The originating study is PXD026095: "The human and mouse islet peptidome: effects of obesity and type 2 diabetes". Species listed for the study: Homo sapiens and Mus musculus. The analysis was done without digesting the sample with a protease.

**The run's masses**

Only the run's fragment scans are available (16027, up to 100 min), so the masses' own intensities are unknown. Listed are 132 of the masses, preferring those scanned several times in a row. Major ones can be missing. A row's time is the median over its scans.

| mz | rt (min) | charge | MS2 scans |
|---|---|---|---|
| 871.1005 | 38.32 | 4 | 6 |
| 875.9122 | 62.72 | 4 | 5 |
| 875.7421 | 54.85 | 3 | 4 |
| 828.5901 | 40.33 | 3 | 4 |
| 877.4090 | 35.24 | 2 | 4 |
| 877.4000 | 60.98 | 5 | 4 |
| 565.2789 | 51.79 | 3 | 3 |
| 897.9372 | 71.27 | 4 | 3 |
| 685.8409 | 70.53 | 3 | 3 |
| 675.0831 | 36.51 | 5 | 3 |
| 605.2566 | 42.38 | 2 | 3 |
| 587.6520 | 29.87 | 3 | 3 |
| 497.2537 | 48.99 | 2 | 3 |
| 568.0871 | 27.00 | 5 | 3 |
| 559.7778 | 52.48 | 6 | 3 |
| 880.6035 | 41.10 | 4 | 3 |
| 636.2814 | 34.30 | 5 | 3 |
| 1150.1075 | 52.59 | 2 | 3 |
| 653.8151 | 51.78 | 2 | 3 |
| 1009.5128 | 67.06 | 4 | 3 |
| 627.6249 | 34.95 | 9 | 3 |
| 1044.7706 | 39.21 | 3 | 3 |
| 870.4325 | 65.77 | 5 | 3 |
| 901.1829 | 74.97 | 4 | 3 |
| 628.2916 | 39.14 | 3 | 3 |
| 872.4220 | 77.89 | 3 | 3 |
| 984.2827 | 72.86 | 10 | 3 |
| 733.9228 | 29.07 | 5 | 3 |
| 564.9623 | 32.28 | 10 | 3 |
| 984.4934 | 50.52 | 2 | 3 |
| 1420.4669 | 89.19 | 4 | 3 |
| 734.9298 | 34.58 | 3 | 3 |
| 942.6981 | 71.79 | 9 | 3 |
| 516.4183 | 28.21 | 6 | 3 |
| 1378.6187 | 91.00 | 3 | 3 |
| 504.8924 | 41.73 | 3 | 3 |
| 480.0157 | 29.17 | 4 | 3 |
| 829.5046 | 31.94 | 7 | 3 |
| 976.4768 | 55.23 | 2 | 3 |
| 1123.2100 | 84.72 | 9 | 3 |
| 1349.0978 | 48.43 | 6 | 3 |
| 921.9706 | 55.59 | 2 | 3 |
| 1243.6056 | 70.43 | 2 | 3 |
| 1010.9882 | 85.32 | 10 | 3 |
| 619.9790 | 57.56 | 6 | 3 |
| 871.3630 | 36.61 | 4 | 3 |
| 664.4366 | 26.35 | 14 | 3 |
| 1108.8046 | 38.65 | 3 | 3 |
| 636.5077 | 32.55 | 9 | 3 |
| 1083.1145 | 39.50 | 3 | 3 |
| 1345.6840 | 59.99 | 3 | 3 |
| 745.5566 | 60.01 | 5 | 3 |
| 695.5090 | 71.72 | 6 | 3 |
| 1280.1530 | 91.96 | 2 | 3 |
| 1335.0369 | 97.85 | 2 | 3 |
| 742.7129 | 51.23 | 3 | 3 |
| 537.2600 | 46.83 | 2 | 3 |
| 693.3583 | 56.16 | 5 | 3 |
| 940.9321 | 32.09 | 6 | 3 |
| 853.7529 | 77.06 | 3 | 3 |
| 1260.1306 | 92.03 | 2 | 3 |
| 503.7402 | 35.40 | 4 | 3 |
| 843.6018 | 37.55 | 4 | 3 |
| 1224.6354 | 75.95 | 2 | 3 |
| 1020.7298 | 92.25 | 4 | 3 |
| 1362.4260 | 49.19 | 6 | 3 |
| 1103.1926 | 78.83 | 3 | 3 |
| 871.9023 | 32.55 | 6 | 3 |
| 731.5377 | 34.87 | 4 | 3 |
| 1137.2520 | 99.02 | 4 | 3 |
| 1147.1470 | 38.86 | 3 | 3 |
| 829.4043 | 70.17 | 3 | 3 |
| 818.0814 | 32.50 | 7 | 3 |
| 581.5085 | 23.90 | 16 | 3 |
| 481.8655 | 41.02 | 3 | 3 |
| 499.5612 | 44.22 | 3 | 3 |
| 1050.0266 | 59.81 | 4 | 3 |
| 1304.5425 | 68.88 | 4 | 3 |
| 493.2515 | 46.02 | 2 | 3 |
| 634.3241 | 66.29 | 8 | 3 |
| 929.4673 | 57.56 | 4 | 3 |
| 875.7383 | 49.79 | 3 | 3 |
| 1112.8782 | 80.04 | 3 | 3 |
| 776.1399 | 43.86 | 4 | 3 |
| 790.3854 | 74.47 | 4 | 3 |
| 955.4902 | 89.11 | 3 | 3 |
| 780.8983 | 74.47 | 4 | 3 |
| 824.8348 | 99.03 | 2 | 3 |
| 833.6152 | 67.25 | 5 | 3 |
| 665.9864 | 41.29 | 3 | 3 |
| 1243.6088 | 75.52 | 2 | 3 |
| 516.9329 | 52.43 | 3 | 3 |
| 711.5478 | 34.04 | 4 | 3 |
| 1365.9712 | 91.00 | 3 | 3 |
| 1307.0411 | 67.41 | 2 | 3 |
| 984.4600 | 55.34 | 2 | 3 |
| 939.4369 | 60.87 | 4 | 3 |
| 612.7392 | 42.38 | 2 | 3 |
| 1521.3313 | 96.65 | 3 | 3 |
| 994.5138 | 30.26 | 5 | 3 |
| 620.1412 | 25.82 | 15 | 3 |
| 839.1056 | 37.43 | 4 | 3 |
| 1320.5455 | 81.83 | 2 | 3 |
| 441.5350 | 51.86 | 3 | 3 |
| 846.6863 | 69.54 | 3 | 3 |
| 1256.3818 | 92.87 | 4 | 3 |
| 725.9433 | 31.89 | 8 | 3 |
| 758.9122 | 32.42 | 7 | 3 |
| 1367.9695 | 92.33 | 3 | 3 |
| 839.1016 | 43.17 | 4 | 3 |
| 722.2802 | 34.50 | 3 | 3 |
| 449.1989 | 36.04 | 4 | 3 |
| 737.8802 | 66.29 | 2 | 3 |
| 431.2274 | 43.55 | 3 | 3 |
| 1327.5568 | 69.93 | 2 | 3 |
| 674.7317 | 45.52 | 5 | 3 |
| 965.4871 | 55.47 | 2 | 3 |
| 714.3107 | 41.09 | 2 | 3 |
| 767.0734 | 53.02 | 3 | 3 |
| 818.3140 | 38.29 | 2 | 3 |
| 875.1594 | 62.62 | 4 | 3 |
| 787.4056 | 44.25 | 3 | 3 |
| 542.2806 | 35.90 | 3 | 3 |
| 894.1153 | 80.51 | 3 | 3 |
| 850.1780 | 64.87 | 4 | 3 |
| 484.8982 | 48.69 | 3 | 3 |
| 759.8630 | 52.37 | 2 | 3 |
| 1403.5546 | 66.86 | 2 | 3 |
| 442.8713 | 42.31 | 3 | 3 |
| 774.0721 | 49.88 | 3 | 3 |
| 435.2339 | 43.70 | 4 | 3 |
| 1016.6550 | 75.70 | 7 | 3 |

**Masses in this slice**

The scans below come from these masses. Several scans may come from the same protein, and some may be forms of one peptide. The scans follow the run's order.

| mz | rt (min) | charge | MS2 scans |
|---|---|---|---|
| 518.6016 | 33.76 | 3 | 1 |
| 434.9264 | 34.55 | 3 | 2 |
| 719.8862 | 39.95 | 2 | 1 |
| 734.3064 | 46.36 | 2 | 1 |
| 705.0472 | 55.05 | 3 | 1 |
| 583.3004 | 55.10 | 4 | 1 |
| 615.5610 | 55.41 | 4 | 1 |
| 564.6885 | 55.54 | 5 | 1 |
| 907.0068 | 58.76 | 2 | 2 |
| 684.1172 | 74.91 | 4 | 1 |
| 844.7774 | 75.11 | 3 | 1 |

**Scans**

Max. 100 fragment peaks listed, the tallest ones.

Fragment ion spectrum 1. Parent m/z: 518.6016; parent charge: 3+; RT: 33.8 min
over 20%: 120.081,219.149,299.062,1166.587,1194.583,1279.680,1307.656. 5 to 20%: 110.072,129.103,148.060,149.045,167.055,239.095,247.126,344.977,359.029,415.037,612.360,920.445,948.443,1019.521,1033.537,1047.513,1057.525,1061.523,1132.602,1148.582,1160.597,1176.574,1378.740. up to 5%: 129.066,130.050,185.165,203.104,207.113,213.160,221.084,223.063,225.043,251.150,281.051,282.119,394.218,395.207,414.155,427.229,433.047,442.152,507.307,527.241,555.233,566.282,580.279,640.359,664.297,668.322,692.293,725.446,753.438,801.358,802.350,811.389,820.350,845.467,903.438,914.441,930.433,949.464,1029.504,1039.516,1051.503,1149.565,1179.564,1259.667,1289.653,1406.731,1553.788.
Candidates, best first:
* FVKQHLC[Carbamidomethyl]GSHLVE (99%)
Assigned peaks: {"imm. H": 110.072, "imm. F": 120.081, "y1-H2O": 130.050, "y1": 148.060, "a2": 219.149, "y2": 247.126, "internal GSH": 282.119, "internal KQH": 394.218, "internal GSHL": 395.207, "internal C[Carbamidomethyl]GSH": 442.152, "internal KQHL": 507.307, "y5-H2O": 566.282, "a5": 612.360, "b5": 640.359, "a6": 725.446, "b6": 753.438, "y7": 801.358, "y8": 914.441, "b9-H2O": 1039.516, "y9": 1051.503, "b9": 1057.525, "a10": 1166.587, "b10-H2O": 1176.574, "y10": 1179.564, "b10": 1194.583, "a11": 1279.680, "b11-H2O": 1289.653, "b11": 1307.656, "a12": 1378.740, "b12": 1406.731, "prec": 1553.788}

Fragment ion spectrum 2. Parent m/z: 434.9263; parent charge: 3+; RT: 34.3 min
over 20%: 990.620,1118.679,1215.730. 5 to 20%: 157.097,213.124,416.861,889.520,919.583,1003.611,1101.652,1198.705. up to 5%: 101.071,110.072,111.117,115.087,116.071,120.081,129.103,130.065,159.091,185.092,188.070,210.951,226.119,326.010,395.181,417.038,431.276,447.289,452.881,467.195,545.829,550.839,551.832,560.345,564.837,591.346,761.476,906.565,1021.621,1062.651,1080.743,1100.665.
Candidates, best first:
* SPQAPARRLLPP (99%)
Assigned peaks: {"imm. Q": 101.071, "y1": 116.071, "a2": 157.097, "b2": 185.092, "y2": 213.124, "internal PQ": 226.119, "b10^2": 545.829, "y8": 919.583, "y9": 990.620, "y10-NH3": 1101.652, "y10": 1118.679, "y11-NH3": 1198.705, "y11": 1215.730}

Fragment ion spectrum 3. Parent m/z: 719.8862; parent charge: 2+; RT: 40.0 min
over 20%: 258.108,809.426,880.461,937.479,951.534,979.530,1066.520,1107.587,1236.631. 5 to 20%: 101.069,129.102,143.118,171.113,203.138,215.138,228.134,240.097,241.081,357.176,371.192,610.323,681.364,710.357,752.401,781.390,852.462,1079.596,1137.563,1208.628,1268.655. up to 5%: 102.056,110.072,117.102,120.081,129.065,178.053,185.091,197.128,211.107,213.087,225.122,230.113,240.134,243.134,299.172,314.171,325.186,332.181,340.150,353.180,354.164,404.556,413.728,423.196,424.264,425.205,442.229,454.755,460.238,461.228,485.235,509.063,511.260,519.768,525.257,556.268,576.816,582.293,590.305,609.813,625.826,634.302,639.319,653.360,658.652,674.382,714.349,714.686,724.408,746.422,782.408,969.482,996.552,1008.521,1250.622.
Candidates, best first:
* AVPRGEAAGAVQELA (99%)
Assigned peaks: {"imm. Q": 101.069, "imm. E": 102.056, "internal AG": 129.065, "a2": 143.118, "b2": 171.113, "internal VP": 197.128, "y2": 203.138, "internal EL-CO": 215.138, "internal EL-H2O": 225.122, "internal VQ": 228.134, "internal QE-CO": 230.113, "internal QE-H2O": 240.097, "internal EL": 243.134, "internal QE": 258.108, "internal AVQ": 299.172, "y3-H2O": 314.171, "y3": 332.181, "internal QEL-H2O": 353.180, "internal VQE": 357.176, "internal QEL": 371.192, "b4": 424.264, "y4-H2O": 442.229, "y4": 460.238, "internal PRGEA": 511.260, "internal PRGEAA": 582.293, "b13-H2O^2": 609.813, "b6": 610.323, "y13-H2O^2": 625.826, "b7": 681.364, "a8": 724.408, "b8": 752.401, "b9": 809.426, "a10": 852.462, "b10": 880.461, "a11": 951.534, "b11": 979.530, "a12": 1079.596, "b12": 1107.587, "a13": 1208.628, "b13": 1236.631, "y13": 1268.655}

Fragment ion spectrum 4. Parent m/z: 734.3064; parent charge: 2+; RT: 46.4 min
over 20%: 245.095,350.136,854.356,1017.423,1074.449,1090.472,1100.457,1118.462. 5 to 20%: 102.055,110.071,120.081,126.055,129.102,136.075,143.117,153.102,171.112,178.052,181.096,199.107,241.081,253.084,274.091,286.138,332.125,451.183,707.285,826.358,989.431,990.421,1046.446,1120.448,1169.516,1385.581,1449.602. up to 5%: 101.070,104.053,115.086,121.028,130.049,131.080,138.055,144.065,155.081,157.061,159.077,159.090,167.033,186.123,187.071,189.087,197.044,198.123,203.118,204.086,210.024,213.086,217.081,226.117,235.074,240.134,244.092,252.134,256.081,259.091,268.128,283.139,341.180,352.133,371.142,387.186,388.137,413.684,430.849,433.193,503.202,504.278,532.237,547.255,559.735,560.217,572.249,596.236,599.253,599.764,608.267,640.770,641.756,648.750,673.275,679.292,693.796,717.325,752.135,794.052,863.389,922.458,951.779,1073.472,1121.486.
Candidates, best first:
* C[Carbamidomethyl]GERGFFYTPM[Oxidation]S (99%)
Assigned peaks: {"imm. E": 102.055, "imm. M": 104.053, "imm. F": 120.081, "imm. Y": 136.075, "internal GE-CO": 159.077, "internal TP-CO": 171.112, "internal TP-H2O": 181.096, "internal GE": 187.071, "y2-CH4SO": 189.087, "internal TP": 199.107, "y2-H2O": 235.074, "internal PM[Oxidation]": 245.095, "y2": 253.084, "y3-CH4SO": 286.138, "y3-H2O": 332.125, "y3": 350.136, "y4-CH4SO": 387.186, "y4": 451.183, "b4": 503.202, "b9^2": 559.735, "b5": 560.217, "y5-H2O": 596.236, "b10-H2O^2": 599.253, "b10^2": 608.267, "b11-NH3^2": 673.275, "a6": 679.292, "b6": 707.285, "a7": 826.358, "b7": 854.356, "b8": 1017.423, "a9": 1090.472, "b9-H2O": 1100.457, "b9": 1118.462, "y9": 1121.486}

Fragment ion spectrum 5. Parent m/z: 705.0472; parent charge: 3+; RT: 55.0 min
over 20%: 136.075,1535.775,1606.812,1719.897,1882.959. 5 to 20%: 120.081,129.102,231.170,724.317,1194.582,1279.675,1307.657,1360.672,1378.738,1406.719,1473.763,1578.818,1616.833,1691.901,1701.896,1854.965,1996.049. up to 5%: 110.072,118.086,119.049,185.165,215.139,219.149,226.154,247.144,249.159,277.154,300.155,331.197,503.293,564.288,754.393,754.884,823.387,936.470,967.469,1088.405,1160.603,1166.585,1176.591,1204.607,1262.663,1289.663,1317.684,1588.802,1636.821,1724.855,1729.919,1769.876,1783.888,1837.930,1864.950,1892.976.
Compared with scan 1, this peptide measures about 559.34 Da heavier. The peaks in common include scan 1's b10, b11 and b12. Moved by the same mass: scan 1's y8 to 1473.763 (y13 here).
Candidates, best first:
* FVKQHLC[Carbamidomethyl]GSHLVEALYLV (99%)
Assigned peaks: {"imm. H": 110.072, "y1": 118.086, "imm. F": 120.081, "imm. Y": 136.075, "a2": 219.149, "y2": 231.170, "b2": 247.144, "internal LY-CO": 249.159, "internal LY": 277.154, "internal VEA": 300.155, "b4": 503.293, "a10": 1166.585, "b10": 1194.582, "a11": 1279.675, "b11-H2O": 1289.663, "b11": 1307.657, "a12": 1378.738, "b12": 1406.719, "y13": 1473.763, "b13": 1535.775, "a14": 1578.818, "b14-H2O": 1588.802, "b14": 1606.812, "a15": 1691.901, "b15-H2O": 1701.896, "b15": 1719.897, "a16": 1854.965, "b16-H2O": 1864.950, "b16": 1882.959, "b17": 1996.049}

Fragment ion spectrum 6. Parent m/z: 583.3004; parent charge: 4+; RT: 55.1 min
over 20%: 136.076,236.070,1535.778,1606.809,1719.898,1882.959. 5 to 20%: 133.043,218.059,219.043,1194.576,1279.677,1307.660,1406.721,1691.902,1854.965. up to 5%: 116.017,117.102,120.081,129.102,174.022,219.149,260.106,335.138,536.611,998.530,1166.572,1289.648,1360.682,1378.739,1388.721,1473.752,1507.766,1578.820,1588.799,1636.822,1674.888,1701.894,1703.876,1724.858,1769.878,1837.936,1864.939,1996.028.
Relative to scan 5, the neutral mass is about 217.05 Da heavier. Recurring here: scan 5's b10, b11, b12, b13, b14, b15, b16 and b17. Shifted by that mass: scan 5's y1 to 335.138 (y3 here).
Candidates, best first:
* FVKQHLC[Carbamidomethyl]GSHLVEALYLVC[Carbamidomethyl]G (99%)
Assigned peaks: {"imm. F": 120.081, "imm. C(cam)": 133.043, "imm. Y": 136.076, "y2-H2O": 218.059, "a2": 219.149, "y2": 236.070, "internal VC[Carbamidomethyl]": 260.106, "y3": 335.138, "b17^2": 998.530, "b10": 1194.576, "b11-H2O": 1289.648, "b11": 1307.660, "y12": 1360.682, "a12": 1378.739, "b12-H2O": 1388.721, "b12": 1406.721, "b13": 1535.778, "a14": 1578.820, "b14-H2O": 1588.799, "b14": 1606.809, "a15": 1691.902, "b15-H2O": 1701.894, "b15": 1719.898, "a16": 1854.965, "b16-H2O": 1864.939, "b16": 1882.959, "b17": 1996.028}

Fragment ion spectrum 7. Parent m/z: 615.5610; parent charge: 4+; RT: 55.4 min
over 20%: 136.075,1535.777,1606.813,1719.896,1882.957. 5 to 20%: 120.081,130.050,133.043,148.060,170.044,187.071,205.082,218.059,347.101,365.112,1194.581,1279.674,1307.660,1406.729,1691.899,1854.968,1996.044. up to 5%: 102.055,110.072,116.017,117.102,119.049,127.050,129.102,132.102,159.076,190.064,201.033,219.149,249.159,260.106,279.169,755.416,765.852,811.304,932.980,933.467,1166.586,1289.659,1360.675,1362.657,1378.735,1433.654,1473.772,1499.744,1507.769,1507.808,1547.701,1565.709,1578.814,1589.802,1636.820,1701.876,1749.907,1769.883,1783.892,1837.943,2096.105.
Compared with scan 6, the neutral mass is about 129.04 Da heavier. Shared peaks include that scan's b10, b11, b12, b13, b14, b15, b16 and b17. Moved by the same mass: that scan's y2 to 365.112 (y3 here).
Candidates, best first:
* FVKQHLC[Carbamidomethyl]GSHLVEALYLVC[Carbamidomethyl]GE (99%)
Assigned peaks: {"imm. E": 102.055, "imm. H": 110.072, "imm. F": 120.081, "y1-H2O": 130.050, "imm. C(cam)": 133.043, "imm. Y": 136.075, "y1": 148.060, "y2-H2O": 187.071, "internal C[Carbamidomethyl]G-CO": 190.064, "y2": 205.082, "internal C[Carbamidomethyl]G": 218.059, "a2": 219.149, "internal VC[Carbamidomethyl]": 260.106, "y3-H2O": 347.101, "y3": 365.112, "b16-H2O^2": 932.980, "b16-NH3^2": 933.467, "a10": 1166.586, "b10": 1194.581, "a11": 1279.674, "b11-H2O": 1289.659, "b11": 1307.660, "a12": 1378.735, "b12": 1406.729, "b13": 1535.777, "a14": 1578.814, "b14": 1606.813, "a15": 1691.899, "b15-H2O": 1701.876, "b15": 1719.896, "a16": 1854.968, "b16": 1882.957, "b17": 1996.044}

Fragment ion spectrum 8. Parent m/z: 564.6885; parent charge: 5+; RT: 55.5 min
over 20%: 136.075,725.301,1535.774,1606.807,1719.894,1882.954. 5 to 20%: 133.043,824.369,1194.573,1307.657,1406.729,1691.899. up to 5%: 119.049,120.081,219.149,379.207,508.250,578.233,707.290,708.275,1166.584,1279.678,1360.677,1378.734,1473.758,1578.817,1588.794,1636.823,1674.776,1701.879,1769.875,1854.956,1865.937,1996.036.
Compared with scan 7, the neutral mass is about 360.19 Da heavier. Recurring here: scan 7's b10, b11, b12, b13, b14, b15, b16 and b17. Moved by the same mass: that scan's y1 to 508.250 (y4 here), y3 to 725.301 (y6 here).
Candidates, best first:
* FVKQHLC[Carbamidomethyl]GSHLVEALYLVC[Carbamidomethyl]GERGF (90%)
Assigned peaks: {"imm. F": 120.081, "imm. C(cam)": 133.043, "imm. Y": 136.075, "a2": 219.149, "y3": 379.207, "y4": 508.250, "y6-H2O": 707.290, "y6-NH3": 708.275, "y6": 725.301, "y7": 824.369, "a10": 1166.584, "b10": 1194.573, "b11": 1307.657, "a12": 1378.734, "b12": 1406.729, "b13": 1535.774, "a14": 1578.817, "b14-H2O": 1588.794, "b14": 1606.807, "a15": 1691.899, "b15-H2O": 1701.879, "b15": 1719.894, "a16": 1854.956, "b16-NH3": 1865.937, "b16": 1882.954, "b17": 1996.036}

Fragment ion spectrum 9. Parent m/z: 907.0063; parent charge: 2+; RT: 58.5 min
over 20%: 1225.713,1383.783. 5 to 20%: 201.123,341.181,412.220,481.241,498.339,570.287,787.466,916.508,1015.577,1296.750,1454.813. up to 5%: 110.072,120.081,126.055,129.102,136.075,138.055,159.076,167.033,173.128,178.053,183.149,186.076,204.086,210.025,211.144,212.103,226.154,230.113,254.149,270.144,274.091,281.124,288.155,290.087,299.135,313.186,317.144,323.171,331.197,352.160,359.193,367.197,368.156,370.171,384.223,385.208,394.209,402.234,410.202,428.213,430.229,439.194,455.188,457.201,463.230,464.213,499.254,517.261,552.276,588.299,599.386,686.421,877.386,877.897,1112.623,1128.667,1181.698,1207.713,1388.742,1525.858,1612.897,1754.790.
Candidates, best first:
* SLSAASAPLVETSTPLRL (99%)
Assigned peaks: {"internal SA": 159.076, "a2": 173.128, "internal PL-CO": 183.149, "b2": 201.123, "internal PL": 211.144, "internal SAA-H2O": 212.103, "internal SAA": 230.113, "b3-H2O": 270.144, "b3": 288.155, "internal SAAS": 317.144, "a4": 331.197, "b4-H2O": 341.181, "b4": 359.193, "a5": 402.234, "b5-H2O": 412.220, "b5": 430.229, "y4": 498.339, "b6-H2O": 499.254, "b6": 517.261, "b7-H2O": 570.287, "b7": 588.299, "y5": 599.386, "y6": 686.421, "y7": 787.466, "y8": 916.508, "y9": 1015.577, "y10": 1128.667, "y11-H2O": 1207.713, "y11": 1225.713, "y12": 1296.750, "y13": 1383.783, "y14": 1454.813, "y15": 1525.858, "y16": 1612.897}

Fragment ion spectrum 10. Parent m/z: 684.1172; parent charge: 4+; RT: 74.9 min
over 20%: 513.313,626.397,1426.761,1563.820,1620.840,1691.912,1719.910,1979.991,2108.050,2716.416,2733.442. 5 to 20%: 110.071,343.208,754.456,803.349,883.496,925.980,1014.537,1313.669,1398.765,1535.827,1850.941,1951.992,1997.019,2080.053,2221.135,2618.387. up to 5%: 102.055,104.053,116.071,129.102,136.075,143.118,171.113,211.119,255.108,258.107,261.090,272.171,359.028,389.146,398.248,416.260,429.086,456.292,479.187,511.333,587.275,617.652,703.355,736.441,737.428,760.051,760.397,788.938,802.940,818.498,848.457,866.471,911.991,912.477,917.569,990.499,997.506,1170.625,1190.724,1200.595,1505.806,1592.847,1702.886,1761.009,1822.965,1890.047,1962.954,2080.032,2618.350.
Candidates, best first:
* DRVSETDIQRLLHGVMEQLGIARP (99%)
Assigned peaks: {"imm. E": 102.055, "imm. M": 104.053, "imm. H": 110.071, "y1": 116.071, "internal LG-CO": 143.118, "internal LG": 171.113, "b2-NH3": 255.108, "internal EQ": 258.107, "internal ME": 261.090, "y2": 272.171, "y3": 343.208, "internal MEQ": 389.146, "internal IQR": 398.248, "y4": 456.292, "internal IQRL": 511.333, "y5": 513.313, "b5": 587.275, "b16^3": 617.652, "y6": 626.397, "b18^3": 703.355, "y7-NH3": 737.428, "y7": 754.456, "b20^3": 760.051, "b7": 803.349, "y8-NH3": 866.471, "y8": 883.496, "b16^2": 925.980, "b17^2": 990.499, "y9-NH3": 997.506, "y9": 1014.537, "y11": 1170.625, "b10": 1200.595, "b11": 1313.669, "a12": 1398.765, "b12": 1426.761, "a13": 1535.827, "b13": 1563.820, "a14": 1592.847, "b14": 1620.840, "a15": 1691.912, "b15-NH3": 1702.886, "b15": 1719.910, "a16": 1822.965, "b16": 1850.941, "a17": 1951.992, "b17-NH3": 1962.954, "b17": 1979.991, "a18": 2080.053, "b18": 2108.050, "b19": 2221.135, "b23": 2618.387, "prec": 2733.442}

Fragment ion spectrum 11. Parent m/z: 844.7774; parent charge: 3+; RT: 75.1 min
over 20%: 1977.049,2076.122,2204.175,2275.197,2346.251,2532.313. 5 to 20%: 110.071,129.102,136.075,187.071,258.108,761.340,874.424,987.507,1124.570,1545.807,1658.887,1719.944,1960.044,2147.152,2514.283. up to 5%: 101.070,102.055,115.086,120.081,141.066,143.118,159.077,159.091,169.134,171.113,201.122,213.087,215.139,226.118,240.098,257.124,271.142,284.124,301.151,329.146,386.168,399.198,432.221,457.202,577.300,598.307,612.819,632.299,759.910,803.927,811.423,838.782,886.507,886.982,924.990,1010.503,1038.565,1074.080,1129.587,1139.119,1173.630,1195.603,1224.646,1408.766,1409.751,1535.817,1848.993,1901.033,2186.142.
Candidates, best first:
* GEAAGAVQELARALAHLLEAERQE (99%)
Assigned peaks: {"imm. Q": 101.070, "imm. E": 102.055, "imm. H": 110.071, "internal AV-CO": 143.118, "a2": 159.077, "internal AV": 171.113, "b2": 187.071, "b3-H2O": 240.098, "b3": 258.108, "internal AAGA": 271.142, "a4": 301.151, "b4": 329.146, "b5": 386.168, "y3": 432.221, "b6": 457.202, "b12^2": 577.300, "y10^2": 598.307, "b13^2": 612.819, "y5": 632.299, "y13-NH3^2": 759.910, "y6": 761.340, "y14^2": 803.927, "prec-H2O^3": 838.782, "y7": 874.424, "y16^2": 924.990, "y8": 987.507, "y18^2": 1038.565, "y19^2": 1074.080, "y9": 1124.570, "y21-NH3^2": 1129.587, "y22^2": 1173.630, "y10": 1195.603, "b13": 1224.646, "b15": 1408.766, "y13": 1535.817, "b16": 1545.807, "b17": 1658.887, "y15": 1719.944, "y16": 1848.993, "b19": 1901.033, "y17-NH3": 1960.044, "y17": 1977.049, "y18": 2076.122, "y19": 2147.152, "y20-H2O": 2186.142, "y20": 2204.175, "y21": 2275.197, "y22": 2346.251, "prec": 2532.313}

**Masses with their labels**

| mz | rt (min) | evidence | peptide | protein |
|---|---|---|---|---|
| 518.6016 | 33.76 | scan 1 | FVKQHLC[Carbamidomethyl]GSHLVE | Ins2 |
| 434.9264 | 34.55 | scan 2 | SPQAPARRLLPP | Pcsk1n |
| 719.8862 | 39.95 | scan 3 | AVPRGEAAGAVQELA | Pcsk1n |
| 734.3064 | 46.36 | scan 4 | C[Carbamidomethyl]GERGFFYTPM[Oxidation]S | Ins2 |
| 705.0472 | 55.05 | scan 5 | FVKQHLC[Carbamidomethyl]GSHLVEALYLV | Ins2 |
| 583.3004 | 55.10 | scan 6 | FVKQHLC[Carbamidomethyl]GSHLVEALYLVC[Carbamidomethyl]G | Ins2 |
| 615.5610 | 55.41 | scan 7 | FVKQHLC[Carbamidomethyl]GSHLVEALYLVC[Carbamidomethyl]GE | Ins2 |
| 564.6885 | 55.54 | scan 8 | FVKQHLC[Carbamidomethyl]GSHLVEALYLVC[Carbamidomethyl]GERGF | Ins2 |
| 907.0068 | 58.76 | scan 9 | SLSAASAPLVETSTPLRL | Pcsk1n |
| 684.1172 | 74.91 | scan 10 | DRVSETDIQRLLHGVMEQLGIARP | Scg5 |
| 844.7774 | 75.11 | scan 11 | GEAAGAVQELARALAHLLEAERQE | Pcsk1n |

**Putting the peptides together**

- Scans 1, 4, 5, 6, 7 and 8: 6 peptides of Insulin-2 (Ins2, P01326, Mus musculus). These scans cover residues 25-54 of its 110 residues.
- Scans 2, 3, 9 and 11: 4 peptides of ProSAAS (Pcsk1n, Q9QXV0, Mus musculus). These scans cover residues 42-59, 62-89 and 247-258 of its 258 residues.